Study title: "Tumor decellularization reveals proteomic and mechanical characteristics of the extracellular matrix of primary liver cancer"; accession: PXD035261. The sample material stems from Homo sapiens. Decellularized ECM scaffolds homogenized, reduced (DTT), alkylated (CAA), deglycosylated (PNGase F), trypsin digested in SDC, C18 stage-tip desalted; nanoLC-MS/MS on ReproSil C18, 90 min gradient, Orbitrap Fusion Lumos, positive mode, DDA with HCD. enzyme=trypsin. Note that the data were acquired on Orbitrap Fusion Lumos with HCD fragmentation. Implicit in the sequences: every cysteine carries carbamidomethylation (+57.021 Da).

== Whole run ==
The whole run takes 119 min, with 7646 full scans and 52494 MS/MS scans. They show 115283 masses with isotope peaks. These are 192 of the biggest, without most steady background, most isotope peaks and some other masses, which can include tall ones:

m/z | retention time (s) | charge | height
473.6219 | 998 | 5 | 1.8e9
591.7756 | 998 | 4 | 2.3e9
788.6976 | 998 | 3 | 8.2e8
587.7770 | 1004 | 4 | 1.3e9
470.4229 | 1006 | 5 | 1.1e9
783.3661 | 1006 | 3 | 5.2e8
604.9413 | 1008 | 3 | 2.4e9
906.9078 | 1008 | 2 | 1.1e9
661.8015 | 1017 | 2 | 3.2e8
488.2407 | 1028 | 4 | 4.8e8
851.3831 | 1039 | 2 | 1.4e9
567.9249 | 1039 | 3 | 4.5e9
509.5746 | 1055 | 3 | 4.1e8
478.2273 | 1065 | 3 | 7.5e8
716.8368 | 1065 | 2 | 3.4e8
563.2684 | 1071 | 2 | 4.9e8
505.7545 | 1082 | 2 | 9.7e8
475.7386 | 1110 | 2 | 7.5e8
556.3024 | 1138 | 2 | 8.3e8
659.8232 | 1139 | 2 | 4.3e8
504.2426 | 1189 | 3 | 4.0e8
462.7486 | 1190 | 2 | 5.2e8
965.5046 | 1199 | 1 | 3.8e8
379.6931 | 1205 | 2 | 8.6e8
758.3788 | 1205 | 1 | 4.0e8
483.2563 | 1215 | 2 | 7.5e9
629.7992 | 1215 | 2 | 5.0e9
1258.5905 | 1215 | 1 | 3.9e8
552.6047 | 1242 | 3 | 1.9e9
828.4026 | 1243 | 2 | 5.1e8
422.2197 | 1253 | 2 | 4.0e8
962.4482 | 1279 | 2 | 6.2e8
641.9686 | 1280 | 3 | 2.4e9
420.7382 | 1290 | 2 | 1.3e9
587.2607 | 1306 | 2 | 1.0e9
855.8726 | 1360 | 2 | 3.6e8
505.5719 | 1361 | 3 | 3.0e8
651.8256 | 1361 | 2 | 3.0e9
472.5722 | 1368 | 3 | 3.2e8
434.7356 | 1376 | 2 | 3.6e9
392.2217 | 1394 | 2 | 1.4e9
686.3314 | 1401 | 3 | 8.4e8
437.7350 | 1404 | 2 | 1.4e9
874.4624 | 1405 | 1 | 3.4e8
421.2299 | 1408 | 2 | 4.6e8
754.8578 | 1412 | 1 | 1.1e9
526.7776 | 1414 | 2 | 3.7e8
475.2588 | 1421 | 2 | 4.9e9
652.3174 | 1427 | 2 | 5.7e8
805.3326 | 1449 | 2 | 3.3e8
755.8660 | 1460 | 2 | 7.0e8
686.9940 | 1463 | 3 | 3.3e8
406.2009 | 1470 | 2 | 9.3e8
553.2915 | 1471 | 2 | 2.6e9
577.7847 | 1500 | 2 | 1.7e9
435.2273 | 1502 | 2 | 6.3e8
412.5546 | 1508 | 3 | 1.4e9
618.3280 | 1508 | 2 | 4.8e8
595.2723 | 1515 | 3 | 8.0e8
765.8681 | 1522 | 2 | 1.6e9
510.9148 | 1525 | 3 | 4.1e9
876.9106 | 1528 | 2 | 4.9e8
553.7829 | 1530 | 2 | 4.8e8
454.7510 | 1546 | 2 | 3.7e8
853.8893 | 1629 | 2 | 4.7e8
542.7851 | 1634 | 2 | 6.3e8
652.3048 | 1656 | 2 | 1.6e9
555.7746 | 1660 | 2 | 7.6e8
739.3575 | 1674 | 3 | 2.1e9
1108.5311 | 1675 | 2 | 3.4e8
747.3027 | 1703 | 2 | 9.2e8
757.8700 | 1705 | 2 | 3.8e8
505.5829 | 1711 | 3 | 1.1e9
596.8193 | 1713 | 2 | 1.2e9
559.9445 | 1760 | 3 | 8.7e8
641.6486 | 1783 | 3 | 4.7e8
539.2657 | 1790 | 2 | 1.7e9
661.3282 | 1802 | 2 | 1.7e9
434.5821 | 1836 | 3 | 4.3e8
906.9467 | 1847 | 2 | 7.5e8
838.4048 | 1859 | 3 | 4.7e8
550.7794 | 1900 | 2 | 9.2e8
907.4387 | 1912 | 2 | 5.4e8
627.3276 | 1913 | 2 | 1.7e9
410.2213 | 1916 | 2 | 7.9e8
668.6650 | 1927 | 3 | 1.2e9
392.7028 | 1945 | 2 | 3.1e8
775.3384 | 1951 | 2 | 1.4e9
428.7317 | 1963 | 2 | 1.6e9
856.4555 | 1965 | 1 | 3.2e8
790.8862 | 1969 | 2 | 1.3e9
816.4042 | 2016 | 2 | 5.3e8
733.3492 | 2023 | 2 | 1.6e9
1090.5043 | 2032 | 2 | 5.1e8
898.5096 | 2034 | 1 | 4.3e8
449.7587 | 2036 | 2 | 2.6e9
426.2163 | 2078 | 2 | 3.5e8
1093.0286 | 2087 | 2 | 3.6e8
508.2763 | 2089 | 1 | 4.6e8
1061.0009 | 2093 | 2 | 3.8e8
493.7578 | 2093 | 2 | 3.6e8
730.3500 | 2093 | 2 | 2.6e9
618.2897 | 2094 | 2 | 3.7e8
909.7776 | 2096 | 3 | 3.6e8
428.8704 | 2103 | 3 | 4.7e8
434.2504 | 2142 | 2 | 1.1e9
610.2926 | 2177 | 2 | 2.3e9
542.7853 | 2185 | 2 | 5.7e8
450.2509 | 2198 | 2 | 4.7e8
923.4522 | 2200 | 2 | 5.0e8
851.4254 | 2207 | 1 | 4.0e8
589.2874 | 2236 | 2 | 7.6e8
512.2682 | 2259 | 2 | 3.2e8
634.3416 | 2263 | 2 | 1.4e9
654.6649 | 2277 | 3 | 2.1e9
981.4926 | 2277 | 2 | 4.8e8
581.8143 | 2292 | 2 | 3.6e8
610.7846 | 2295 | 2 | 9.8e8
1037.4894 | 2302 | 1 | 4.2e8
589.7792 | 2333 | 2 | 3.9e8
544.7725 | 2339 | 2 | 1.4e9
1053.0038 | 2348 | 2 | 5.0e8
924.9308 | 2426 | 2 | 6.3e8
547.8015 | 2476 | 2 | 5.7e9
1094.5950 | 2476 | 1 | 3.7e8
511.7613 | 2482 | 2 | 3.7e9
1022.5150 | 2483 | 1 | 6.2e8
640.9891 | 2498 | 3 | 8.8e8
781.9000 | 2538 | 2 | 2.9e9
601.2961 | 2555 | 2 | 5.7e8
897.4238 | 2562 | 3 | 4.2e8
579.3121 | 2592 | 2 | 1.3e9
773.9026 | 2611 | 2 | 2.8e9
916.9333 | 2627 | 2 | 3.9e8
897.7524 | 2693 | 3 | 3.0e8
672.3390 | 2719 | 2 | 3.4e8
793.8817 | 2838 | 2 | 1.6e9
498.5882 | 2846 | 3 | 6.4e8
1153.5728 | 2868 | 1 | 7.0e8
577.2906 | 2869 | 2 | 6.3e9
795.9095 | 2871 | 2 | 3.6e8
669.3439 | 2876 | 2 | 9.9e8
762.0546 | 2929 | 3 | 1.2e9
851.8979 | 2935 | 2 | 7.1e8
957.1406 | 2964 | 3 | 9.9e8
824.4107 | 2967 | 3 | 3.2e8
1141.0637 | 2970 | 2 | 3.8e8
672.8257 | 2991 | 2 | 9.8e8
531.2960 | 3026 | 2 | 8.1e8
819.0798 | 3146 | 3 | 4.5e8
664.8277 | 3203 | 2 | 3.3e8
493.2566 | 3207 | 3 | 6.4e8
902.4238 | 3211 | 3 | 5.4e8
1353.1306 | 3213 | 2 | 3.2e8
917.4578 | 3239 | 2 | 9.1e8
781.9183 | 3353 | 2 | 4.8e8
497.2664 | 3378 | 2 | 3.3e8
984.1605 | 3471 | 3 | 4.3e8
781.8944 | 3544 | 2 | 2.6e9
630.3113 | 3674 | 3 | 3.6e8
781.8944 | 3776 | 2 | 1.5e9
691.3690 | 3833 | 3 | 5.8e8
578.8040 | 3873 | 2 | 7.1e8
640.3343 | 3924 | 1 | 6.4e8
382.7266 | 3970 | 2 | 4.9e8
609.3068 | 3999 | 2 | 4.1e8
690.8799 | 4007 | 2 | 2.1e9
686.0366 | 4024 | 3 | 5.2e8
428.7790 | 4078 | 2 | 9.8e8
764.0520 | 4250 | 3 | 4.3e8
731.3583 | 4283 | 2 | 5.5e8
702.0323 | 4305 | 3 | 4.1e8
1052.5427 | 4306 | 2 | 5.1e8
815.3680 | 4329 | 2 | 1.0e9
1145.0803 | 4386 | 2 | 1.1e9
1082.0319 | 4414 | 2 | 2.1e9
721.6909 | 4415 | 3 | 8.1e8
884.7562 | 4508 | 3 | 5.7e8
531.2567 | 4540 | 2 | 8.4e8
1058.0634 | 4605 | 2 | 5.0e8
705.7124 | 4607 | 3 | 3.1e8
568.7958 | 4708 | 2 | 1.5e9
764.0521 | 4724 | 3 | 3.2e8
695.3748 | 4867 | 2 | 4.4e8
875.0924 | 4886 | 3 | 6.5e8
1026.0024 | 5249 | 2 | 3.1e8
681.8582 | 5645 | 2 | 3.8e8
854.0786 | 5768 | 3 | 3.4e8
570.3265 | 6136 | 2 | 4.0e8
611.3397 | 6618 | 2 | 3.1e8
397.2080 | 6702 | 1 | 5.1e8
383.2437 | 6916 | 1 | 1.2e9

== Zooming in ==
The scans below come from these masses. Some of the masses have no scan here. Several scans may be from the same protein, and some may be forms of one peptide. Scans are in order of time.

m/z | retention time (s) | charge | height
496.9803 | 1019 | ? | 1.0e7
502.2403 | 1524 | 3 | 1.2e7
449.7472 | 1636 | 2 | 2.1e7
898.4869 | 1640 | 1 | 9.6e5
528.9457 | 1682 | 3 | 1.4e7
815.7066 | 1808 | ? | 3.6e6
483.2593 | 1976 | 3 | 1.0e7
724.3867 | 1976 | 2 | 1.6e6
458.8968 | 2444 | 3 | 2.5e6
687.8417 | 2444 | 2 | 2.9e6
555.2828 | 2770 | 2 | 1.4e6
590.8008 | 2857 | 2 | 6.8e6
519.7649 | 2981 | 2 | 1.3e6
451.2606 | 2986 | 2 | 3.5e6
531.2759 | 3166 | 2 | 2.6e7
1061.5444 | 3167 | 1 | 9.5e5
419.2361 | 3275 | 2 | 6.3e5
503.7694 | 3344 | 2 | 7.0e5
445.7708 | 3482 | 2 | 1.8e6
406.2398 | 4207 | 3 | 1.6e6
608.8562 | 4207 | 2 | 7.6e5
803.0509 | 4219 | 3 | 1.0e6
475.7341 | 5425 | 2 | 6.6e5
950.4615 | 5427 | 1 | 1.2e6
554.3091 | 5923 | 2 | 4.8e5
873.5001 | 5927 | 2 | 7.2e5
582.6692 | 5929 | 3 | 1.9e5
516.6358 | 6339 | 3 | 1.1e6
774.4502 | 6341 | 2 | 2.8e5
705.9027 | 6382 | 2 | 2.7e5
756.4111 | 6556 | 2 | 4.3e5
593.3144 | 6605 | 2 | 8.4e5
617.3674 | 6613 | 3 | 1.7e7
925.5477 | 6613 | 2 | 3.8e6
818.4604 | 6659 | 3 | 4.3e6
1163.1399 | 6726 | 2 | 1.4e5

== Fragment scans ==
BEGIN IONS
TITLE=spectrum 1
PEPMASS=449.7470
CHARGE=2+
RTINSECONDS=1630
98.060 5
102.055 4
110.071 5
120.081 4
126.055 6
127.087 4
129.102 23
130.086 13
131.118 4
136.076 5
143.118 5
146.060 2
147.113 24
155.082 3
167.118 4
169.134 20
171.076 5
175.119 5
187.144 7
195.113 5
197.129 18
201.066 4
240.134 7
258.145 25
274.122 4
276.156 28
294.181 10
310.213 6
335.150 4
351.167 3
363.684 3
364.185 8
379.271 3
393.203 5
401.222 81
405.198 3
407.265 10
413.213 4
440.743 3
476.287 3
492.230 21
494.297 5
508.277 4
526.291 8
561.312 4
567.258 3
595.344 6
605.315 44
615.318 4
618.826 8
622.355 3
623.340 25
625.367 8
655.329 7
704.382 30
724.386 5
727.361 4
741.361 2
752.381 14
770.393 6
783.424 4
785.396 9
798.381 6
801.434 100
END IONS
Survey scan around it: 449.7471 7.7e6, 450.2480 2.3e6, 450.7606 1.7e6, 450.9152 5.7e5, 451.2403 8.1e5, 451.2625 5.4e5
Peptide call: PPVISEEK (99%)
From: Latent-transforming growth factor beta-binding protein 1 (LTBP1, Q14766)
Peak annotations: 102.055 [Imm-E] | 129.102 [y1-18] | 130.086 [y1-17] | 147.113 [y1] | 167.118 [a2] | 169.134 [int. PV-28] | 195.113 [b2] | 197.129 [int. PV] | 258.145 [y2-18] | 276.156 [y2] | 294.181 [b3] | 310.213 [int. PVI] | 379.271 [a4] | 401.222 [y7(2+)] | 405.198 [y3] | 407.265 [b4] | 440.743 [precursor-18(2+)] | 476.287 [b5-18] | 492.230 [y4] | 494.297 [b5] | 526.291 [int. PVISE] | 595.344 [a6] | 605.315 [y5] | 623.340 [b6] | 655.329 [int. PVISEE] | 704.382 [y6] | 724.386 [a7] | 752.381 [b7] | 783.424 [y7-18] | 801.434 [y7]

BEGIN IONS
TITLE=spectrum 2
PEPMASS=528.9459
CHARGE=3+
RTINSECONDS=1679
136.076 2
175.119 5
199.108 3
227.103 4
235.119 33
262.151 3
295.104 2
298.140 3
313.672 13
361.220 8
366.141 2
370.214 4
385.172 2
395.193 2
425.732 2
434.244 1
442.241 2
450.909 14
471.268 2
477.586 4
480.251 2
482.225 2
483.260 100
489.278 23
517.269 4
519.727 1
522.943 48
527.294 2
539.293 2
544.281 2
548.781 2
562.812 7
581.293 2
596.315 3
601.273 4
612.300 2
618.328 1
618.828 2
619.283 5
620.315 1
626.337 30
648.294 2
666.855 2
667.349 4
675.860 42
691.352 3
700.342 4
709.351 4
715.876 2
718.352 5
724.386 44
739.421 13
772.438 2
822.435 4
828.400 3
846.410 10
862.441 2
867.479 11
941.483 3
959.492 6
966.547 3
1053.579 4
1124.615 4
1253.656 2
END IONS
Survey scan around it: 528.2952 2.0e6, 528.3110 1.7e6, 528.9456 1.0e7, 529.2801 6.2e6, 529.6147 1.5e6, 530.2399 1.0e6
Peptide call: HPPEASVQIHQVSR (99%)
From: Latent-transforming growth factor beta-binding protein 1 (LTBP1, Q14766)
Peak annotations: 175.119 [y1] | 199.108 [int. PE-28] | 227.103 [int. PE] | 235.119 [b2] | 262.151 [y2] | 298.140 [int. PEA] | 313.672 [y5(2+)] | 361.220 [y3] | 370.214 [y6(2+)] | 385.172 [int. PEAS] | 395.193 [int. PPEA] | 425.732 [y7-17(2+)] | 434.244 [y7(2+)] | 450.909 [y12(3+)] | 471.268 [y4-18] | 480.251 [b9(2+)] | 482.225 [int. PPEAS] | 483.260 [y13(3+)] | 489.278 [y4] | 522.943 [precursor-18(3+)] | 527.294 [y9(2+)] | 548.781 [b10(2+)] | 562.812 [y10(2+)] | 581.293 [int. PPEASV] | 601.273 [b6-18] | 612.300 [int. PEASVQ] | 618.328 [y11-18(2+)] | 618.828 [y11-18(2+) M+1] | 619.283 [b6] | 626.337 [y5] | 666.855 [y12-18(2+)] | 667.349 [y12-17(2+)] | 675.860 [y12(2+)] | 700.342 [b7-18] | 715.876 [y13-17(2+)] | 718.352 [b7] | 724.386 [y13(2+)] | 739.421 [y6] | 828.400 [b8-18] | 846.410 [b8] | 867.479 [y7] | 941.483 [b9-18] | 959.492 [b9] | 966.547 [y8] | 1053.579 [y9] | 1124.615 [y10] | 1253.656 [y11]

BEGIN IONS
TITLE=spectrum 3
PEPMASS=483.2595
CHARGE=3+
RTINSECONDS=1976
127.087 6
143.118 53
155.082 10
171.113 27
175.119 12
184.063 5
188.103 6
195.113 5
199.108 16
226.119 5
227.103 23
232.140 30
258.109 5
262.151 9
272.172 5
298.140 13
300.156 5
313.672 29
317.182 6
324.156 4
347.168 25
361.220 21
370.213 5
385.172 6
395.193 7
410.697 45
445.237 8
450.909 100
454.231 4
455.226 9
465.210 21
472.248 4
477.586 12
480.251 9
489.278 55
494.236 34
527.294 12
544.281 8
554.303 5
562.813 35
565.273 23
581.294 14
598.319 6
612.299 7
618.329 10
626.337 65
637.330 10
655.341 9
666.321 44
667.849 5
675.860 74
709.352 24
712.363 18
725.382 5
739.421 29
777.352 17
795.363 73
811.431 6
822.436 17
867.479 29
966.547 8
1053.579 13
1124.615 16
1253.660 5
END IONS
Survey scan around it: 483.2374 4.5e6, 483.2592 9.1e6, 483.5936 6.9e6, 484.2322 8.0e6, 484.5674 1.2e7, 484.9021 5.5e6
Relative to scan 2, this peptide measures about 137.06 Da lighter. Shared peaks include scan 2's y8, y9, y9(2+), y10, y10(2+), y11, y12(2+) and y12(3+). Moved by the same mass, divided by the ion's charge: scan 2's b7 to 581.294 (b6 here), b8 to 709.352 (b7 here), b9 to 822.436 (b8 here), b10(2+) to 480.251 (b9(2+) here).
Peptide call: PPEASVQIHQVSR (99%)
From: Latent-transforming growth factor beta-binding protein 1 (LTBP1, Q14766)
Peak annotations: 175.119 [y1] | 195.113 [b2] | 199.108 [int. PE-28] | 227.103 [int. PE] | 262.151 [y2] | 298.140 [int. PEA] | 313.672 [y5(2+)] | 324.156 [b3] | 361.220 [y3] | 370.213 [y6(2+)] | 385.172 [int. PEAS] | 395.193 [b4] | 450.909 [y12(3+)] | 472.248 [y4-17] | 477.586 [precursor-17(3+)] | 480.251 [b9(2+)] | 489.278 [y4] | 527.294 [y9(2+)] | 544.281 [b10(2+)] | 554.303 [y10-17(2+)] | 562.813 [y10(2+)] | 581.294 [b6] | 612.299 [int. PEASVQ] | 618.329 [y11-18(2+)] | 626.337 [y5] | 637.330 [b12(2+)] | 675.860 [y12(2+)] | 709.352 [b7] | 739.421 [y6] | 822.436 [b8] | 867.479 [y7] | 966.547 [y8] | 1053.579 [y9] | 1124.615 [y10] | 1253.660 [y11]

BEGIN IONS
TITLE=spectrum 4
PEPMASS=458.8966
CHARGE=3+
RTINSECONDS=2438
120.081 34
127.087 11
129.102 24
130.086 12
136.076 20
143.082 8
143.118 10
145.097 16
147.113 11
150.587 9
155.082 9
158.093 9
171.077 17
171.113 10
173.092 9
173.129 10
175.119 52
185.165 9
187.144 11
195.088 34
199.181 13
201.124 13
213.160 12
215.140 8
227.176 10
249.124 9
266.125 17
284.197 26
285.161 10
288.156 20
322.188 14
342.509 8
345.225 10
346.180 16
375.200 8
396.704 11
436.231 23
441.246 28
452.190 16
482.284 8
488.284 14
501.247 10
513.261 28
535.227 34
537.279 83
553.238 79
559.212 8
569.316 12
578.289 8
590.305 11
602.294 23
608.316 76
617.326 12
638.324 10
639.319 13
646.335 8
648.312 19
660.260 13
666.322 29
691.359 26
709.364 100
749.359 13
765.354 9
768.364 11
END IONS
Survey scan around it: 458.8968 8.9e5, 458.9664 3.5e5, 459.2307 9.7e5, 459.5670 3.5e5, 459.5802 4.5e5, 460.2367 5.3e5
Peptide call: GHAADTLTATNFR (99%)
From: Latent-transforming growth factor beta-binding protein 1 (LTBP1, Q14766)
Peak annotations: 120.081 [Imm-F] | 143.082 [int. AA] | 145.097 [int. TA-28] | 155.082 [int. TA-18] | 158.093 [y1-17] | 173.092 [int. TA] | 175.119 [y1] | 187.144 [int. TL-28] | 195.088 [b2] | 215.140 [int. TL] | 266.125 [b3] | 322.188 [y2] | 346.180 [y6-18(2+)] | 436.231 [y3] | 452.190 [b5] | 535.227 [b6-18] | 537.279 [y4] | 553.238 [b6] | 590.305 [y5-18] | 608.316 [y5] | 638.324 [a7] | 648.312 [b7-18] | 666.322 [b7] | 691.359 [y6-18] | 709.364 [y6] | 749.359 [b8-18]

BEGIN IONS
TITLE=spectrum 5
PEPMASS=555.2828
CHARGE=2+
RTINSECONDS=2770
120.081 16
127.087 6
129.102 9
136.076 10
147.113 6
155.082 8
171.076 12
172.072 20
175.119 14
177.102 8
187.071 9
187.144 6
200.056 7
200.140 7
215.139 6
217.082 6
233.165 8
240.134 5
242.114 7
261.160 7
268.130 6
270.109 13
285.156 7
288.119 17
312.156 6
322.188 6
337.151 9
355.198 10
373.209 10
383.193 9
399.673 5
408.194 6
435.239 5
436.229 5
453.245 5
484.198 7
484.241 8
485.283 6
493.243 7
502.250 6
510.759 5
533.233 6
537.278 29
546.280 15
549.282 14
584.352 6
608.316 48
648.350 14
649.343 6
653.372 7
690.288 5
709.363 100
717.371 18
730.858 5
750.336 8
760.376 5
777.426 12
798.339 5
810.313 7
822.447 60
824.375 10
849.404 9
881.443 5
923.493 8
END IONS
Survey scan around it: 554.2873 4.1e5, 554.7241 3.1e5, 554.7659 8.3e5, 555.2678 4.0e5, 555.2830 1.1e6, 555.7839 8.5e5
Compared with scan 4, this peptide measures about 265.12 Da lighter. Recurring here: that scan's y1, y2, y3, y4, y5 and y6. Moved by the same mass: scan 4's b5 to 187.071 (b2 here), b6 to 288.119 (b3 here).
Peptide call: ADTLTATNFR (99%)
From: Latent-transforming growth factor beta-binding protein 1 (LTBP1, Q14766)
Peak annotations: 120.081 [Imm-F] | 175.119 [y1] | 187.071 [b2] | 187.144 [int. TL-28] | 215.139 [int. TL] | 217.082 [int. DT] | 270.109 [b3-18] | 288.119 [b3] | 322.188 [y2] | 383.193 [b4-18] | 436.229 [y3] | 453.245 [y8-18(2+)] | 484.241 [b5-18] | 502.250 [b5] | 510.759 [y9-18(2+)] | 537.278 [y4] | 546.280 [precursor-18(2+)] | 608.316 [y5] | 709.363 [y6] | 822.447 [y7] | 923.493 [y8]

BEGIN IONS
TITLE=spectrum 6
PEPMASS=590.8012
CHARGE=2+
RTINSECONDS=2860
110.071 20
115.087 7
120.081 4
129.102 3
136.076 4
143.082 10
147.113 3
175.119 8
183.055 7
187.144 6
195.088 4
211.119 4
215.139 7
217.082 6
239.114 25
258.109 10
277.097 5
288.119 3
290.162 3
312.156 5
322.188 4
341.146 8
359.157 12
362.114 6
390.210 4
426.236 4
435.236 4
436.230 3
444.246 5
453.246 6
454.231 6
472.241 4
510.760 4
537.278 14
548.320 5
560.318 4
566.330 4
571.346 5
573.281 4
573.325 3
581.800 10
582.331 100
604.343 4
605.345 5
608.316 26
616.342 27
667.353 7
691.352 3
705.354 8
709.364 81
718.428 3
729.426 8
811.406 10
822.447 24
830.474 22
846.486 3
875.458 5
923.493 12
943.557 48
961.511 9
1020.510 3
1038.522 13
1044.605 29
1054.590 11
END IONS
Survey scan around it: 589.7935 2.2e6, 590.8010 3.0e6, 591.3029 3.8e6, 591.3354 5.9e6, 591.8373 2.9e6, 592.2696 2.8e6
Against scan 5, this peptide measures about 71.04 Da heavier. The peaks in common include scan 5's y1, y2, y3, y4, y5, y6, y7 and y8. Shifted by that mass: that scan's b2 to 258.109 (b3 here), b3 to 359.157 (b4 here).
Peptide call: AADTLTATNFR (99%)
From: Latent-transforming growth factor beta-binding protein 1 (LTBP1, Q14766)
Peak annotations: 115.087 [a2] | 120.081 [Imm-F] | 143.082 [b2] | 175.119 [y1] | 258.109 [b3] | 288.119 [int. ADT] | 322.188 [y2] | 341.146 [b4-18] | 359.157 [b4] | 436.230 [y3] | 444.246 [a5] | 453.246 [y8-18(2+)] | 454.231 [b5-18] | 472.241 [b5] | 510.760 [y9-18(2+)] | 537.278 [y4] | 581.800 [precursor-18(2+)] | 608.316 [y5] | 691.352 [y6-18] | 709.364 [y6] | 822.447 [y7] | 923.493 [y8] | 1020.510 [y9-18] | 1038.522 [y9]

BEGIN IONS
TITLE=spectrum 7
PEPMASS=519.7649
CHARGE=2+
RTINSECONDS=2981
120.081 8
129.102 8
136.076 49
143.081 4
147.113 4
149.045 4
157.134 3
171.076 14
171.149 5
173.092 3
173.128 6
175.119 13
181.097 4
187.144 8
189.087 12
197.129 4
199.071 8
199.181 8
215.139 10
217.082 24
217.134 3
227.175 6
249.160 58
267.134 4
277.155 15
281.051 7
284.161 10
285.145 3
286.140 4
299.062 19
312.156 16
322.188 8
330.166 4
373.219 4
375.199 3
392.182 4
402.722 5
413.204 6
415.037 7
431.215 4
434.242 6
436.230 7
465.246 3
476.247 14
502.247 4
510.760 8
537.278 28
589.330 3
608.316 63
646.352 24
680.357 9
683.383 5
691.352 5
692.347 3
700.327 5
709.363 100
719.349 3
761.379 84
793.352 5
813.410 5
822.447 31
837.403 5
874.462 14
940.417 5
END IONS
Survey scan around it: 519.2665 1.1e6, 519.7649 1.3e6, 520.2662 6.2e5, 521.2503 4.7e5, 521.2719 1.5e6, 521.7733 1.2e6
Relative to scan 5, this peptide measures about 71.04 Da lighter. Recurring here: scan 5's y1, y2, y3, y4, y5, y6 and y7. Moved by the same mass: scan 5's b3 to 217.082 (b2 here), b5 to 431.215 (b4 here).
Peptide call: DTLTATNFR (99%)
From: Latent-transforming growth factor beta-binding protein 1 (LTBP1, Q14766)
Peak annotations: 120.081 [Imm-F] | 173.092 [int. TA] | 175.119 [y1] | 187.144 [int. TL-28] | 189.087 [a2] | 197.129 [int. TL-18] | 199.071 [b2-18] | 215.139 [int. TL] | 217.082 [b2] | 312.156 [b3-18] | 322.188 [y2] | 330.166 [b3] | 402.722 [y7-18(2+)] | 413.204 [b4-18] | 431.215 [b4] | 436.230 [y3] | 502.247 [b5] | 510.760 [precursor-18(2+)] | 537.278 [y4] | 608.316 [y5] | 691.352 [y6-18] | 709.363 [y6] | 822.447 [y7]

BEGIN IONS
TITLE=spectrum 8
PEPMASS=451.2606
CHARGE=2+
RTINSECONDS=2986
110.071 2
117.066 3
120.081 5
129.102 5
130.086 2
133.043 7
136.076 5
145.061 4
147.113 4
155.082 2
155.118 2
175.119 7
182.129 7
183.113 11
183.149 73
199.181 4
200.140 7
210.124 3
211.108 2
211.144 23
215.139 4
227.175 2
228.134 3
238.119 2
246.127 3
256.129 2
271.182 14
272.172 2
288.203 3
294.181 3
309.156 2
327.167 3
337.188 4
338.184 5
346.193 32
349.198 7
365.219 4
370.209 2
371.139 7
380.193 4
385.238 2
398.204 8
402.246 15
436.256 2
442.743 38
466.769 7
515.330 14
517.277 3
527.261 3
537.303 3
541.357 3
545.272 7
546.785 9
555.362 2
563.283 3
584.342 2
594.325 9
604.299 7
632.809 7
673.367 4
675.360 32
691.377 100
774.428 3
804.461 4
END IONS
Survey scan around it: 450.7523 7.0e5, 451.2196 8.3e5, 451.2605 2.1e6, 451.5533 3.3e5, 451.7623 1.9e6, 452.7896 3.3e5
Peptide call: PLPGTAAFK (99%)
From: Latent-transforming growth factor beta-binding protein 1 (LTBP1, Q14766)
Peak annotations: 120.081 [Imm-F] | 129.102 [y1-18] | 130.086 [y1-17] | 147.113 [y1] | 155.082 [int. PG] | 183.149 [a2] | 211.144 [b2] | 238.119 [int. PGT-18] | 256.129 [int. PGT] | 294.181 [y2] | 327.167 [int. PGTA] | 337.188 [y7-18(2+)] | 346.193 [y7(2+)] | 365.219 [b4] | 398.204 [int. PGTAA] | 436.256 [y4] | 537.303 [b6] | 545.272 [int. PGTAAF] | 594.325 [y6] | 673.367 [y7-18] | 691.377 [y7] | 804.461 [y8]

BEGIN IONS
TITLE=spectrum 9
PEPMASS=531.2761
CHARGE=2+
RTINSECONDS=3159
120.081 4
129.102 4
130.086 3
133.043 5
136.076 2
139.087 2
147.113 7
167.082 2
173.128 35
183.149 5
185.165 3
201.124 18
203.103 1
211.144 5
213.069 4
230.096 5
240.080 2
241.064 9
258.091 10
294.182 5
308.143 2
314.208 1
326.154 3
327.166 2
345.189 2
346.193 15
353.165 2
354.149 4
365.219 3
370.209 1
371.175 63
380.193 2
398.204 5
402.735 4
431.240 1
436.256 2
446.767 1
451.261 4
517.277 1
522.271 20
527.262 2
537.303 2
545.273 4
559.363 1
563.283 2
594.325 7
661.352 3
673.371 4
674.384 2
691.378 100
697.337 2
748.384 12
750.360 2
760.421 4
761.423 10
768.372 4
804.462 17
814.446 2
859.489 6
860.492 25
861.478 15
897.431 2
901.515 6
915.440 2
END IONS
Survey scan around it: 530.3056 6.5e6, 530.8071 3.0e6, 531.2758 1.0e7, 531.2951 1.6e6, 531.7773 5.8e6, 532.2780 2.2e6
Compared with scan 8, the neutral mass is about 160.03 Da heavier. Recurring here: that scan's y1, y2, y4, y6, y7, y7(2+) and y8. Moved by the same mass: scan 8's b2 to 371.175 (b3 here), b6 to 697.337 (b7 here).
Peptide call: CPLPGTAAFK (99%)
From: Latent-transforming growth factor beta-binding protein 1 (LTBP1, Q14766)
Peak annotations: 120.081 [Imm-F] | 129.102 [y1-18] | 130.086 [y1-17] | 133.043 [a1] | 147.113 [y1] | 183.149 [int. PL-28] | 211.144 [int. PL] | 230.096 [a2] | 240.080 [b2-18] | 258.091 [b2] | 294.182 [y2] | 327.166 [int. PGTA] | 346.193 [y7(2+)] | 353.165 [b3-18] | 365.219 [y3] | 371.175 [b3] | 398.204 [int. PGTAA] | 402.735 [y8(2+)] | 436.256 [y4] | 451.261 [y9(2+)] | 522.271 [precursor-18(2+)] | 537.303 [y5] | 545.273 [int. PGTAAF] | 594.325 [y6] | 673.371 [y7-18] | 691.378 [y7] | 697.337 [b7] | 750.360 [b8-18] | 768.372 [b8] | 804.462 [y8] | 897.431 [b9-18] | 901.515 [y9] | 915.440 [b9]

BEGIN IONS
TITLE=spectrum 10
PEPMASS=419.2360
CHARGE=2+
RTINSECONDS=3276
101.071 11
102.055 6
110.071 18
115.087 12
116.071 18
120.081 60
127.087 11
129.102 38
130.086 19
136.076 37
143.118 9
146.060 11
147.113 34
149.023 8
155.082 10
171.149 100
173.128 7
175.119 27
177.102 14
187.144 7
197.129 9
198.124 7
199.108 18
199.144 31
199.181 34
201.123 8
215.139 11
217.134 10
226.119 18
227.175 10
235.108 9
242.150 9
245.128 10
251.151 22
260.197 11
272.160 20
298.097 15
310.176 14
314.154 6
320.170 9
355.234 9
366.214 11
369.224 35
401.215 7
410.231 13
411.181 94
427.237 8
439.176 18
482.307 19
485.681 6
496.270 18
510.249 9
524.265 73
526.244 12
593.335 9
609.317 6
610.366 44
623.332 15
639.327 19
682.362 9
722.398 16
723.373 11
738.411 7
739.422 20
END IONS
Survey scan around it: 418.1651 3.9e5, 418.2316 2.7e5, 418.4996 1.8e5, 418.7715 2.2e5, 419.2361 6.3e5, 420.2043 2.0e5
Peptide call: VVICHLP (85%) or something unlisted (15%)
From: Latent-transforming growth factor beta-binding protein 1 (LTBP1, Q14766)
Peak annotations: 110.071 [Imm-H] | 116.071 [y1] | 171.149 [a2] | 199.144 [b2] | 320.170 [y5(2+)] | 366.214 [y3] | 410.231 [precursor-18(2+)] | 411.181 [int. ICH] | 510.249 [int. VICH] | 524.265 [int. ICHL] | 526.244 [y4] | 609.317 [b5] | 639.327 [y5] | 722.398 [b6]

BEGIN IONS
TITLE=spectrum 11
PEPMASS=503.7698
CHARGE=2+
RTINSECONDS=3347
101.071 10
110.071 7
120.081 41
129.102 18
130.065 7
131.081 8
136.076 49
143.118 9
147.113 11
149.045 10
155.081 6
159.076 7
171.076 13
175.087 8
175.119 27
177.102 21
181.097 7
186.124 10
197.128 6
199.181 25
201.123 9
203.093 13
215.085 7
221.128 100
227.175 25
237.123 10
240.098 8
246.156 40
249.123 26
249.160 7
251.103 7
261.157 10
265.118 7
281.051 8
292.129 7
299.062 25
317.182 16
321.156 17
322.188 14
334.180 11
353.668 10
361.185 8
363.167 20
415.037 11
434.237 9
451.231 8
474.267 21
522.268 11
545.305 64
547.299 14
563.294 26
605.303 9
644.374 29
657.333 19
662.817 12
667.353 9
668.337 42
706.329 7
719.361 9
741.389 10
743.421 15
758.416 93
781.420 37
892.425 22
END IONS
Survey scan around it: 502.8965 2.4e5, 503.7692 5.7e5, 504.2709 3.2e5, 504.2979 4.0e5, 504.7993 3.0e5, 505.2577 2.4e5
Peptide call: TFNVALN[Deamidated]AR (99%)
From: Latent-transforming growth factor beta-binding protein 1 (LTBP1, Q14766)
Peak annotations: 120.081 [Imm-F] | 175.119 [y1] | 221.128 [a2] | 246.156 [y2] | 249.123 [b2] | 361.185 [y3] | 363.167 [b3] | 474.267 [y4] | 545.305 [y5] | 644.374 [y6] | 741.389 [y7-17] | 758.416 [y7]

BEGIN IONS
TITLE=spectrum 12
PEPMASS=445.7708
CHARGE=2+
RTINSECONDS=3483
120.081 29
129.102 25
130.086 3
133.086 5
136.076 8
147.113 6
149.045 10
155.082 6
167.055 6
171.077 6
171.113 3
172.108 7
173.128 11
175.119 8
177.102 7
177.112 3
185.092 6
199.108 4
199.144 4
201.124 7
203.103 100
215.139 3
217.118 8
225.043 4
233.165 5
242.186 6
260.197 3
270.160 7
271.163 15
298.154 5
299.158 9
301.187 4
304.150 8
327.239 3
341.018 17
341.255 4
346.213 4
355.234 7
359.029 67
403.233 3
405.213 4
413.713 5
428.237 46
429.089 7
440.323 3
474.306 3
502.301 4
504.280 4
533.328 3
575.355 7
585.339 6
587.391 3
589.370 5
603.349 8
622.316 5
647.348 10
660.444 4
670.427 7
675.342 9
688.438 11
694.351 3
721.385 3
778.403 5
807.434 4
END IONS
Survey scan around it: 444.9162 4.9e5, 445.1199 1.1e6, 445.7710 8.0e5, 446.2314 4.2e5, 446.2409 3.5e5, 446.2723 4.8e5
Peptide call: IKVVFTPS (95%)
From: Latent-transforming growth factor beta-binding protein 1 (LTBP1, Q14766)
Peak annotations: 120.081 [Imm-F] | 185.092 [y2-18] | 203.103 [y2] | 242.186 [b2] | 304.150 [y3] | 327.239 [int. KVV] | 341.255 [b3] | 346.213 [int. VVF] | 440.323 [b4] | 474.306 [int. KVVF] | 587.391 [b5] | 660.444 [a6] | 670.427 [b6-18] | 688.438 [b6]

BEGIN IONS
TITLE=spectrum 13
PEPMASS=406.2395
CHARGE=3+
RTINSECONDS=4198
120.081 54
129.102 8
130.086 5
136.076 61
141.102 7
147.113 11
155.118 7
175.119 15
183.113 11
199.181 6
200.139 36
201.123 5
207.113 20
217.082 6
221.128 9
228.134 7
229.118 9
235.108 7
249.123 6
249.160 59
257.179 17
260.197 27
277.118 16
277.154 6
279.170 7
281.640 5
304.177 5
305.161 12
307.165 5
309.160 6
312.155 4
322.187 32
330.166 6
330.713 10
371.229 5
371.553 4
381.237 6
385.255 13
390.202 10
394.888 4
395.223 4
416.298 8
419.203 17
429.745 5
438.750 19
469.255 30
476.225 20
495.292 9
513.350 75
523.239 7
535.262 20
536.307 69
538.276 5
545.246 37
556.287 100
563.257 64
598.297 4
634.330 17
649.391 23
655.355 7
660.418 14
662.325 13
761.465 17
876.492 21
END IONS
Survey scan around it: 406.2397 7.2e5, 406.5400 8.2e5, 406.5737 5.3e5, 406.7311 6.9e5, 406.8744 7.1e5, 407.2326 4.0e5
Peptide call: NLIDTFPLRK (99%)
From: Sushi repeat-containing protein SRPX (SRPX, P78539)
Peak annotations: 120.081 [Imm-F] | 129.102 [y1-18] | 130.086 [y1-17] | 147.113 [y1] | 200.139 [a2] | 228.134 [b2] | 257.179 [y4(2+)] | 312.155 [int. IDT-18] | 330.166 [int. IDT] | 330.713 [y5(2+)] | 381.237 [y6(2+)] | 416.298 [y3] | 429.745 [y7-18(2+)] | 438.750 [y7(2+)] | 495.292 [y8(2+)] | 513.350 [y4] | 660.418 [y5] | 761.465 [y6] | 876.492 [y7]

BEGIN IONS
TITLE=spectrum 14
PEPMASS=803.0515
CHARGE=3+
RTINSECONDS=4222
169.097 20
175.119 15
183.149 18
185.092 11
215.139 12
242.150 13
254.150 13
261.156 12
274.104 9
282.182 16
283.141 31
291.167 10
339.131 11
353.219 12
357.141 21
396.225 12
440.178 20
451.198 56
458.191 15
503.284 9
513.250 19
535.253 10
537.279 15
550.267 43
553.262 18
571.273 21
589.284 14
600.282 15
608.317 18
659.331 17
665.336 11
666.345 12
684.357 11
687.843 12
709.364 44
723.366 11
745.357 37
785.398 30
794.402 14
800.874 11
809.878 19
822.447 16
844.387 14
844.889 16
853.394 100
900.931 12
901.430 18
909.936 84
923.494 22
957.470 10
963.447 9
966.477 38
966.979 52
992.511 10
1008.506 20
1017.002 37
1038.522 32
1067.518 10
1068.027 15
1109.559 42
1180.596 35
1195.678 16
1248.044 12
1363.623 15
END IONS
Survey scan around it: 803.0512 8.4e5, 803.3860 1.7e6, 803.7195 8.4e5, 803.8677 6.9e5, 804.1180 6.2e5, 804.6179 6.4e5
Relative to scan 4, the neutral mass is about 1032.46 Da heavier. Shared peaks include that scan's y1, y4, y5 and y6.
Peptide call: GN[Deamidated]TTTLISEN[Deamidated]GHAADTLTATNFR (98%)
From: Latent-transforming growth factor beta-binding protein 1 (LTBP1, Q14766)
Peak annotations: 175.119 [y1] | 215.139 [int. TL] | 274.104 [b3] | 357.141 [b4-18] | 458.191 [b5-18] | 537.279 [y4] | 571.273 [b6-18] | 589.284 [b6] | 608.317 [y5] | 659.331 [y12(2+)] | 684.357 [b7-18] | 687.843 [y13(2+)] | 709.364 [y6] | 745.357 [y14(2+)] | 800.874 [y15-18(2+)] | 809.878 [y15(2+)] | 822.447 [y7] | 844.387 [y16-18(2+)] | 844.889 [y16-18(2+) M+1] | 853.394 [y16(2+)] | 900.931 [y17-18(2+)] | 901.430 [y17-18(2+) M+1] | 909.936 [y17(2+)] | 923.494 [y8] | 957.470 [y18-18(2+)] | 966.477 [y18(2+)] | 966.979 [y18(2+) M+1] | 1017.002 [y19(2+)] | 1038.522 [y9] | 1067.518 [y20(2+)] | 1068.027 [y20(2+) M+1] | 1109.559 [y10] | 1180.596 [y11]

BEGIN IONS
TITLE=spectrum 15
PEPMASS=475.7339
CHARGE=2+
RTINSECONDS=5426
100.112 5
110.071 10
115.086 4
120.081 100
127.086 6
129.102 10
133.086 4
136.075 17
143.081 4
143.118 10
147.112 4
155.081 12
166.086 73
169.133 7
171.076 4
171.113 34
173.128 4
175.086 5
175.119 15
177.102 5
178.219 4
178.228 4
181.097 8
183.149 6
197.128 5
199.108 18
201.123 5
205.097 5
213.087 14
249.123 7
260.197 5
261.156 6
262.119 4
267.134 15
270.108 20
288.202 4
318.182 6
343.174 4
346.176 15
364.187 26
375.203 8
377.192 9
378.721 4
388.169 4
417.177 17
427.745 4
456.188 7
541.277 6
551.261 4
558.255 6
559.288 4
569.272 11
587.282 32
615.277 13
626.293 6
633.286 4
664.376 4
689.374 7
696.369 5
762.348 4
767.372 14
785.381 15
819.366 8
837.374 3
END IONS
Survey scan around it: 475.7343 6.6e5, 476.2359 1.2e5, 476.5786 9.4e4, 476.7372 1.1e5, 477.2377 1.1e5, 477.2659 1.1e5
Peptide call: IGFGPDPTF (99%)
From: Latent-transforming growth factor beta-binding protein 1 (LTBP1, Q14766)
Peak annotations: 120.081 [Imm-F] | 127.086 [int. GP-28] | 143.118 [a2] | 155.081 [int. GP] | 166.086 [y1] | 171.113 [b2] | 177.102 [int. GF-28] | 181.097 [int. PT-18] | 199.108 [int. PT] | 205.097 [int. GF] | 213.087 [int. PD] | 249.123 [y2-18] | 262.119 [int. GFG] | 267.134 [y2] | 270.108 [int. GPD] | 318.182 [b3] | 346.176 [y3-18] | 364.187 [y3] | 375.203 [b4] | 417.177 [int. FGPD] | 558.255 [y5-18] | 559.288 [a6] | 569.272 [b6-18] | 587.282 [b6] | 615.277 [y6-18] | 633.286 [y6] | 762.348 [y7-18] | 767.372 [b8-18] | 785.381 [b8] | 819.366 [y8-18] | 837.374 [y8]

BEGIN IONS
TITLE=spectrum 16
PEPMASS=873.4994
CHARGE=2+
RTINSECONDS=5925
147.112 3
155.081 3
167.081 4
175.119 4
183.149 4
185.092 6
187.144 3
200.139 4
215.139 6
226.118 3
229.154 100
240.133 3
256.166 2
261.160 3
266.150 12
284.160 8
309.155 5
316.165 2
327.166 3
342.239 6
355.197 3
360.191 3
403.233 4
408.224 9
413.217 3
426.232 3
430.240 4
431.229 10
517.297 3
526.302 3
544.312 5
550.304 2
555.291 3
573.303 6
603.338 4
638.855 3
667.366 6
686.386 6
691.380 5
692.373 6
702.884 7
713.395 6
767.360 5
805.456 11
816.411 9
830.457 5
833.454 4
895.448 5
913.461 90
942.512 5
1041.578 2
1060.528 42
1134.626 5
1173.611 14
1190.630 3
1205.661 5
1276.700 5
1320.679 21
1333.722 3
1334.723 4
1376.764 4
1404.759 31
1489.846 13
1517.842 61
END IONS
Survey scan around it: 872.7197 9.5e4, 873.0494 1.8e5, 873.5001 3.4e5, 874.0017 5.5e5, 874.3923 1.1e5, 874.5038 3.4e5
Peptide call: ITYVVHPGPGLAAGALPL (90%)
From: Latent-transforming growth factor beta-binding protein 1 (LTBP1, Q14766)
Peak annotations: 187.144 [a2] | 215.139 [b2] | 229.154 [y2] | 256.166 [int. LAA] | 309.155 [int. PGPG] | 342.239 [y3] | 360.191 [b3-18] | 603.338 [b12(2+)] | 638.855 [b13(2+)] | 667.366 [b14(2+)] | 702.884 [b15(2+)] | 713.395 [b6] | 1134.626 [b11] | 1205.661 [b12] | 1276.700 [b13] | 1333.722 [b14] | 1334.723 [b14 M+1] | 1376.764 [a15] | 1404.759 [b15] | 1489.846 [a16] | 1517.842 [b16]

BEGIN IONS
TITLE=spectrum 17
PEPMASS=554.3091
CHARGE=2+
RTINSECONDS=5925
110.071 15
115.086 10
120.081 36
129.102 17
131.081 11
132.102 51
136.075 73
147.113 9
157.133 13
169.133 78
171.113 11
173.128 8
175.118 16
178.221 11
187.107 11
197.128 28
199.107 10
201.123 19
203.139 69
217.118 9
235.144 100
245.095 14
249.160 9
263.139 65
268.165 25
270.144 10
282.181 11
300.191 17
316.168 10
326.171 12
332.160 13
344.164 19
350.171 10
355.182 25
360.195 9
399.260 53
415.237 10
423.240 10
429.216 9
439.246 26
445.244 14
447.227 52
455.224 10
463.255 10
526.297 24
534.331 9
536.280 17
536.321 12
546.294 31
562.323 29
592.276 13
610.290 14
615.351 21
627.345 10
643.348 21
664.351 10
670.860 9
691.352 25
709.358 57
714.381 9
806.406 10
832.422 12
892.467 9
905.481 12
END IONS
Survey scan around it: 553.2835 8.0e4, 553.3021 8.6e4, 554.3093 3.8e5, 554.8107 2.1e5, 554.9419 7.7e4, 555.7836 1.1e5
Peptide call: YVSLVM[Oxidation]PVAL (99%)
From: Sushi repeat-containing protein SRPX (SRPX, P78539)
Peak annotations: 132.102 [y1] | 136.075 [Imm-Y] | 169.133 [int. PV-28] | 171.113 [int. VA] | 173.128 [int. SL-28] | 187.107 [int. VS] | 197.128 [int. PV] | 201.123 [int. SL] | 203.139 [y2] | 235.144 [a2] | 245.095 [int. M[Oxidation]P] | 263.139 [b2] | 268.165 [int. PVA] | 282.181 [int. VSL-18] | 300.191 [int. VSL] | 332.160 [b3-18] | 344.164 [int. VM[Oxidation]P] | 350.171 [b3] | 360.195 [int. LVM[Oxidation]] | 399.260 [y4] | 445.244 [b4-18] | 447.227 [int. SLVM[Oxidation]] | 463.255 [b4] | 534.331 [a5] | 546.294 [y5] | 562.323 [b5] | 691.352 [b6-18] | 709.358 [b6] | 806.406 [b7] | 905.481 [b8]

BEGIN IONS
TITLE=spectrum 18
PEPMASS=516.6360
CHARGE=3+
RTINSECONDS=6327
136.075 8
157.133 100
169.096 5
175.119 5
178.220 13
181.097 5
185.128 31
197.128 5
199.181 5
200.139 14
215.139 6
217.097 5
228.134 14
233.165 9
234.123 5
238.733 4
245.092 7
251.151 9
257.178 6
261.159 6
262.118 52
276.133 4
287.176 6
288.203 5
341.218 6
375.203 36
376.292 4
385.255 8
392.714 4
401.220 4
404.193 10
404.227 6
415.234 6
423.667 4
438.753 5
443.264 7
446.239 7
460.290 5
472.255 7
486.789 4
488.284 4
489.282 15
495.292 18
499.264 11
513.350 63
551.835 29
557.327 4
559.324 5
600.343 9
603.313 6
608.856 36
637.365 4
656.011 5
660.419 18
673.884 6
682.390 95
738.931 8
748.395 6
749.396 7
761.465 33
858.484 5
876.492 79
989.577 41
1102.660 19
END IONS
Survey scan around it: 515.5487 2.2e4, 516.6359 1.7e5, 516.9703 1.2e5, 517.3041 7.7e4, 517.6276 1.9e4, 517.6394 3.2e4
Against scan 13, this peptide measures about 331.19 Da heavier. Shared peaks include scan 13's y4, y4(2+), y5, y6, y7, y7(2+) and y8(2+). Shifted by that mass: that scan's b2 to 559.324 (b5 here).
Peptide call: ALFNLIDTFPLRK (99%)
From: Sushi repeat-containing protein SRPX (SRPX, P78539)
Peak annotations: 157.133 [a2] | 185.128 [b2] | 200.139 [y3-17(2+)] | 228.134 [int. NL] | 233.165 [int. LF-28] | 234.123 [int. FN-28] | 257.178 [y4(2+)] | 261.159 [int. LF] | 262.118 [int. FN] | 341.218 [int. NLI] | 375.203 [int. LFN] | 438.753 [y7(2+)] | 446.239 [b4] | 488.284 [int. LFNL] | 495.292 [y8(2+)] | 513.350 [y4] | 551.835 [y9(2+)] | 559.324 [b5] | 600.343 [y10-17(2+)] | 608.856 [y10(2+)] | 660.419 [y5] | 682.390 [y11(2+)] | 738.931 [y12(2+)] | 761.465 [y6] | 858.484 [y7-18] | 876.492 [y7] | 989.577 [y8] | 1102.660 [y9]

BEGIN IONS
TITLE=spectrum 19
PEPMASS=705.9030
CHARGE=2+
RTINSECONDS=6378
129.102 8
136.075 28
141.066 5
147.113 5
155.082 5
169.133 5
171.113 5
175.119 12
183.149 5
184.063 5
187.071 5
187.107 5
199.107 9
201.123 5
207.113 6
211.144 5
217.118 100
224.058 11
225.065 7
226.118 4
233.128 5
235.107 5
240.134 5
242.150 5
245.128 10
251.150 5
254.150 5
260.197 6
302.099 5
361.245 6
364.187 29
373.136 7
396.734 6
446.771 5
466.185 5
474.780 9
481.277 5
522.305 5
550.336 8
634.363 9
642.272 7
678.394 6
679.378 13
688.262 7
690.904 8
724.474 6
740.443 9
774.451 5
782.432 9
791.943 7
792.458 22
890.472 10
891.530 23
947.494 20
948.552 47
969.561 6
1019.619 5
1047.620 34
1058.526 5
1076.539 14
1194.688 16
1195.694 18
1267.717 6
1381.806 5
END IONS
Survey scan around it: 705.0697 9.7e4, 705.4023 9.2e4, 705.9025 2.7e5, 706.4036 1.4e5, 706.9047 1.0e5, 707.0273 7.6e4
Peptide call: HITVVELVGVFPT (99%)
From: Sushi repeat-containing protein SRPX (SRPX, P78539)
Peak annotations: 199.107 [y2-18] | 201.123 [int. TV] | 217.118 [y2] | 245.128 [int. FP] | 251.150 [b2] | 364.187 [y3] | 396.734 [b7(2+)] | 474.780 [b9(2+)] | 550.336 [b5] | 679.378 [b6] | 774.451 [b7-18] | 792.458 [b7] | 891.530 [b8] | 948.552 [b9] | 1019.619 [a10] | 1047.620 [b10] | 1194.688 [b11] | 1195.694 [b11 M+1]

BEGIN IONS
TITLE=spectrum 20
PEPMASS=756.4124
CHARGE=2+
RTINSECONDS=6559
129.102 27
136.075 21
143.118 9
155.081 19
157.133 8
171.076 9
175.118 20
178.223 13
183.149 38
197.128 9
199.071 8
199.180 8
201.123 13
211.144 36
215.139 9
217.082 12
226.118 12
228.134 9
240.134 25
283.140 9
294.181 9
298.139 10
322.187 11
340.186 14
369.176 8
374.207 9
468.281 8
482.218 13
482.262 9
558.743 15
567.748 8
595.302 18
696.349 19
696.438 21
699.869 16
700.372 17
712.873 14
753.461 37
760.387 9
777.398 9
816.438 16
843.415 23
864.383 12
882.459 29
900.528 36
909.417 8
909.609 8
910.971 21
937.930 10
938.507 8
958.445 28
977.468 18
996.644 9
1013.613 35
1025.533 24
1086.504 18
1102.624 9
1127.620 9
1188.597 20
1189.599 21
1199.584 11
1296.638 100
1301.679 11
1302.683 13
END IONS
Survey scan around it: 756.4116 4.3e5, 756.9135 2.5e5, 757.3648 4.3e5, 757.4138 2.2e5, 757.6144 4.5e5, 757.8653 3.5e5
Peptide call: IPLYSFSMVLVDK (90%)
From: Sushi repeat-containing protein SRPX (SRPX, P78539)
Peak annotations: 129.102 [y1-18] | 136.075 [Imm-Y] | 183.149 [a2] | 211.144 [b2] | 699.869 [y12(2+)] | 700.372 [y12(2+) M+1] | 938.507 [y8] | 1025.533 [y9] | 1188.597 [y10] | 1189.599 [y10 M+1] | 1301.679 [y11] | 1302.683 [y11 M+1]

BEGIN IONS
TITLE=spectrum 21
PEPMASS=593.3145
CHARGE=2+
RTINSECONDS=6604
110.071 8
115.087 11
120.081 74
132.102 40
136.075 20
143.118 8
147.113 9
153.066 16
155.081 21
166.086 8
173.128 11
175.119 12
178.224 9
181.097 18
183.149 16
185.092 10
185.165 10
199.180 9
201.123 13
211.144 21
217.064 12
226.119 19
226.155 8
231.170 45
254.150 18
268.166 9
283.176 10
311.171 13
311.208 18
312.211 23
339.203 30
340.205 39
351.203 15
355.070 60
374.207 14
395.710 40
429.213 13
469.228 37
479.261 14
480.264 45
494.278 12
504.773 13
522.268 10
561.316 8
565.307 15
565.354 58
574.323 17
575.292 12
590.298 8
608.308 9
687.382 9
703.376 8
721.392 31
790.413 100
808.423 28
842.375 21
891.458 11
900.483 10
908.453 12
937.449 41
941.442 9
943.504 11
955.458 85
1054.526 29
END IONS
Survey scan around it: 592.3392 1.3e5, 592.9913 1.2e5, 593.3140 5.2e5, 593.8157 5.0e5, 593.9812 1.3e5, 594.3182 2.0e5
Peptide call: IPLYSFSM[Oxidation]VL (98%)
From: Sushi repeat-containing protein SRPX (SRPX, P78539)
Peak annotations: 120.081 [Imm-F] | 132.102 [y1] | 136.075 [Imm-Y] | 183.149 [a2] | 211.144 [b2] | 231.170 [y2] | 374.207 [int. PLY] | 561.316 [precursor-64(2+)] | 574.323 [b5] | 608.308 [int. PLYSF] | 703.376 [b6-18] | 721.392 [b6] | 790.413 [b7-18] | 808.423 [b7] | 891.458 [b8-64] | 937.449 [b8-18] | 955.458 [b8] | 1054.526 [b9]

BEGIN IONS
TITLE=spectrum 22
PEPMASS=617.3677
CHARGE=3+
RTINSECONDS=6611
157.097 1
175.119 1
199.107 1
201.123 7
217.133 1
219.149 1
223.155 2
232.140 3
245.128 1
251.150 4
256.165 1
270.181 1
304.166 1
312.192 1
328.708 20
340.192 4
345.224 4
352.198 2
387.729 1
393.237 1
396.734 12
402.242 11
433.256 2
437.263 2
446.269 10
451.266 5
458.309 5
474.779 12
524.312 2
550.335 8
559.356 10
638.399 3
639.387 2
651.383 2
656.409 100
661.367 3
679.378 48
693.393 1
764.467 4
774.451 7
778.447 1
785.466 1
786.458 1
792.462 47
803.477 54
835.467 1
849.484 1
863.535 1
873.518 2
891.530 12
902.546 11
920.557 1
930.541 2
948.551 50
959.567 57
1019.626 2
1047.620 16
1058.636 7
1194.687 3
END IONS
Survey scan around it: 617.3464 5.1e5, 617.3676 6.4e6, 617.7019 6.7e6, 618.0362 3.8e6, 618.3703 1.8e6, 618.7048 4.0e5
Compared with scan 19, this peptide measures about 439.29 Da heavier. Recurring here: scan 19's b6, b7, b7(2+), b8, b9, b9(2+), b10 and b11. Moved by the same mass: scan 19's y2 to 656.409 (y6 here), y3 to 803.477 (y7 here).
Peptide call: HITVVELVGVFPTLIGR (99%)
From: Sushi repeat-containing protein SRPX (SRPX, P78539)
Peak annotations: 157.097 [int. VG] | 175.119 [y1] | 199.107 [int. PT] | 201.123 [int. TV] | 217.133 [b4-18(2+)] | 223.155 [a2] | 232.140 [y2] | 245.128 [int. FP] | 251.150 [b2] | 256.165 [int. VGV] | 270.181 [int. LVG] | 304.166 [int. GVF] | 312.192 [int. PTL] | 328.708 [y6(2+)] | 340.192 [b6(2+)] | 345.224 [y3] | 352.198 [b3] | 387.729 [b7-18(2+)] | 393.237 [y7-18(2+)] | 396.734 [b7(2+)] | 402.242 [y7(2+)] | 433.256 [b4-18] | 437.263 [b8-18(2+)] | 446.269 [b8(2+)] | 451.266 [b4] | 458.309 [y4] | 474.779 [b9(2+)] | 524.312 [b10(2+)] | 550.335 [b5] | 559.356 [y5] | 638.399 [y6-18] | 639.387 [y6-17] | 651.383 [a6] | 656.409 [y6] | 661.367 [b6-18] | 679.378 [b6] | 764.467 [a7] | 774.451 [b7-18] | 785.466 [y7-18] | 786.458 [y7-17] | 792.462 [b7] | 803.477 [y7] | 863.535 [a8] | 873.518 [b8-18] | 891.530 [b8] | 902.546 [y8] | 920.557 [a9] | 930.541 [b9-18] | 948.551 [b9] | 959.567 [y9] | 1019.626 [a10] | 1047.620 [b10] | 1058.636 [y10] | 1194.687 [b11]

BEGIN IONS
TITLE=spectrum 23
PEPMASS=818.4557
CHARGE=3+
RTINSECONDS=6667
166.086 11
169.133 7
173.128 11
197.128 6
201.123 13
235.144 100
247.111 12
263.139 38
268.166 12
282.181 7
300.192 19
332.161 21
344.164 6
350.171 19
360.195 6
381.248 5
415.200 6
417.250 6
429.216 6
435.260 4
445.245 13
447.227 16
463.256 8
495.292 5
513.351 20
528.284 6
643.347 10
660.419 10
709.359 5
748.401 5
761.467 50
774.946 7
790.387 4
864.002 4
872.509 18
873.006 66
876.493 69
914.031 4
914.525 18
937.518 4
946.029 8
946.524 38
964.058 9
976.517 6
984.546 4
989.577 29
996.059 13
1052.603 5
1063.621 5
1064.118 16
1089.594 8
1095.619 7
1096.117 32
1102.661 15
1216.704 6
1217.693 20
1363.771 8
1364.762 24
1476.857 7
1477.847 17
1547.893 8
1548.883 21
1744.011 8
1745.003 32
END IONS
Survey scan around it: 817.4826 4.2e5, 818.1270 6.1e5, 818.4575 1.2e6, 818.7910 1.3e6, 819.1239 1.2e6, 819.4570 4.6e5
Against scan 17, the neutral mass is about 1345.74 Da heavier. Shared peaks include that scan's b2, b3, b4 and b6. Moved by the same mass: scan 17's y1 to 1477.847 (y12 here), y2 to 1548.883 (y13 here), y4 to 1745.003 (y15 here).
Peptide call: YVSLVM[Oxidation]PVALFN[Deamidated]LIDTFPLRK (98%)
From: Sushi repeat-containing protein SRPX (SRPX, P78539)
Peak annotations: 169.133 [int. PV-28] | 173.128 [int. SL-28] | 197.128 [int. PV] | 201.123 [int. SL] | 235.144 [a2] | 247.111 [int. VM[Oxidation]] | 263.139 [b2] | 268.166 [int. PVA] | 282.181 [int. VSL-18] | 300.192 [int. VSL] | 332.161 [b3-18] | 344.164 [int. VM[Oxidation]P] | 350.171 [b3] | 360.195 [int. LVM[Oxidation]] | 381.248 [int. PVAL] | 415.200 [int. M[Oxidation]PVA] | 435.260 [a4] | 445.245 [b4-18] | 447.227 [int. SLVM[Oxidation]] | 463.256 [b4] | 495.292 [y8(2+)] | 513.351 [y4] | 643.347 [int. PVALFN[Deamidated]] | 660.419 [y5] | 709.359 [b6] | 761.467 [y6] | 774.946 [y13(2+)] | 864.002 [y15-18(2+)] | 873.006 [y15(2+)] | 876.493 [y7] | 914.525 [y16-64(2+)] | 937.518 [y16-18(2+)] | 946.524 [y16(2+)] | 964.058 [y17-64(2+)] | 976.517 [b9] | 989.577 [y8] | 996.059 [y17(2+)] | 1052.603 [y18(2+)] | 1064.118 [y19-64(2+)] | 1089.594 [b10] | 1096.117 [y19(2+)] | 1102.661 [y9] | 1217.693 [y10] | 1364.762 [y11] | 1477.847 [y12] | 1548.883 [y13] | 1745.003 [y15]

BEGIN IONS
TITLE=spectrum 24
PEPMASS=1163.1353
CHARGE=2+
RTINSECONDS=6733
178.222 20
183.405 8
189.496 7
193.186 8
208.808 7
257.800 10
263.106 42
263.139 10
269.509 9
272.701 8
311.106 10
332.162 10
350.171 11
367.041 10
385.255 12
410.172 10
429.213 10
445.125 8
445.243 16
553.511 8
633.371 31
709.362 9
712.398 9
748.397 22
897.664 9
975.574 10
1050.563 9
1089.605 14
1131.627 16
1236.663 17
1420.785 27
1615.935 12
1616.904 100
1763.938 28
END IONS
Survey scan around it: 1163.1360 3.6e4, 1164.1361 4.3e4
Relative to scan 23, this peptide measures about 128.09 Da lighter. Recurring here: scan 23's b2, b3, b6 and b10. Shifted by that mass: scan 23's y4 to 385.255 (y3 here), y6 to 633.371 (y5 here), y7 to 748.397 (y6 here), y13 to 1420.785 (y12 here), y15 to 1616.904 (y14 here).
Peptide call: YVSLVM[Oxidation]PVALFN[Deamidated]LIDTFPLR (90%)
From: Sushi repeat-containing protein SRPX (SRPX, P78539)
Peak annotations: 263.139 [b2] | 332.162 [b3-18] | 350.171 [b3] | 385.255 [y3] | 445.243 [b4-18] | 633.371 [y5] | 709.362 [b6] | 748.397 [y6] | 1089.605 [b10] | 1236.663 [b11] | 1420.785 [y12] | 1616.904 [y14] | 1763.938 [y15]

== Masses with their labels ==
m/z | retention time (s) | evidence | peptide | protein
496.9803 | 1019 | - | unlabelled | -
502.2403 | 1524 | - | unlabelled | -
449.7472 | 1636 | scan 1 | PPVISEEK | LTBP1
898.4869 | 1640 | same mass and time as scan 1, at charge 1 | PPVISEEK | LTBP1
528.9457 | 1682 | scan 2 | HPPEASVQIHQVSR | LTBP1
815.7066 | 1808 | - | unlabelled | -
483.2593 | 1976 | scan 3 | PPEASVQIHQVSR | LTBP1
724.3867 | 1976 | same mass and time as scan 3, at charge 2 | PPEASVQIHQVSR | LTBP1
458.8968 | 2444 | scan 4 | GHAADTLTATNFR | LTBP1
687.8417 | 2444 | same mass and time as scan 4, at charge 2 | GHAADTLTATNFR | LTBP1
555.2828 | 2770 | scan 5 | ADTLTATNFR | LTBP1
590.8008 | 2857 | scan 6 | AADTLTATNFR | LTBP1
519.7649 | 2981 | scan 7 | DTLTATNFR | LTBP1
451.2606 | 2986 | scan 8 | PLPGTAAFK | LTBP1
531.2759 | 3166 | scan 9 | CPLPGTAAFK | LTBP1
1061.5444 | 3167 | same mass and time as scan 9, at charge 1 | CPLPGTAAFK | LTBP1
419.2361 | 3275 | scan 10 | VVICHLP | LTBP1
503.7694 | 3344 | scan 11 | TFNVALN[Deamidated]AR | LTBP1
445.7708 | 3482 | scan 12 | IKVVFTPS | LTBP1
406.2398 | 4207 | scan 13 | NLIDTFPLRK | SRPX
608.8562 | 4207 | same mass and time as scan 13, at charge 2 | NLIDTFPLRK | SRPX
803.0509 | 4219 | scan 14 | GN[Deamidated]TTTLISEN[Deamidated]GHAADTLTATNFR | LTBP1
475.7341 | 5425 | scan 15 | IGFGPDPTF | LTBP1
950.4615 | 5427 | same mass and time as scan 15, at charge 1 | IGFGPDPTF | LTBP1
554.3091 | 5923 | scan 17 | YVSLVM[Oxidation]PVAL | SRPX
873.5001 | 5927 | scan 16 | ITYVVHPGPGLAAGALPL | LTBP1
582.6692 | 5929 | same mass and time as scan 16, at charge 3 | ITYVVHPGPGLAAGALPL | LTBP1
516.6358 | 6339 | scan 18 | ALFNLIDTFPLRK | SRPX
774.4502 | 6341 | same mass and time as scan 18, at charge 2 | ALFNLIDTFPLRK | SRPX
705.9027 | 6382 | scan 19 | HITVVELVGVFPT | SRPX
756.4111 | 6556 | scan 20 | IPLYSFSMVLVDK | SRPX
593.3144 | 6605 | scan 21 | IPLYSFSM[Oxidation]VL | SRPX
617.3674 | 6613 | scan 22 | HITVVELVGVFPTLIGR | SRPX
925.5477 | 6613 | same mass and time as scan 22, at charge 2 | HITVVELVGVFPTLIGR | SRPX
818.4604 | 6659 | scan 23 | YVSLVM[Oxidation]PVALFN[Deamidated]LIDTFPLRK | SRPX
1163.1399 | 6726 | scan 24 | YVSLVM[Oxidation]PVALFN[Deamidated]LIDTFPLR | SRPX

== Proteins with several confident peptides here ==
- Scans 1, 2, 3, 4, 5, 6, 7, 8, 9, 10, 11, 12, 14, 15 and 16: 15 peptides of Latent-transforming growth factor beta-binding protein 1 (LTBP1, Q14766). These scans cover residues 28-45, 53-61, 352-359, 377-406, 489-502, 654-662, 669-676 and 717-726 of its 1721 residues.
- Scans 13, 17, 18, 19, 20, 21, 22, 23 and 24: 9 peptides of Sushi repeat-containing protein SRPX (SRPX, P78539). These scans cover residues 373-389, 409-421 and 429-449 of its 464 residues.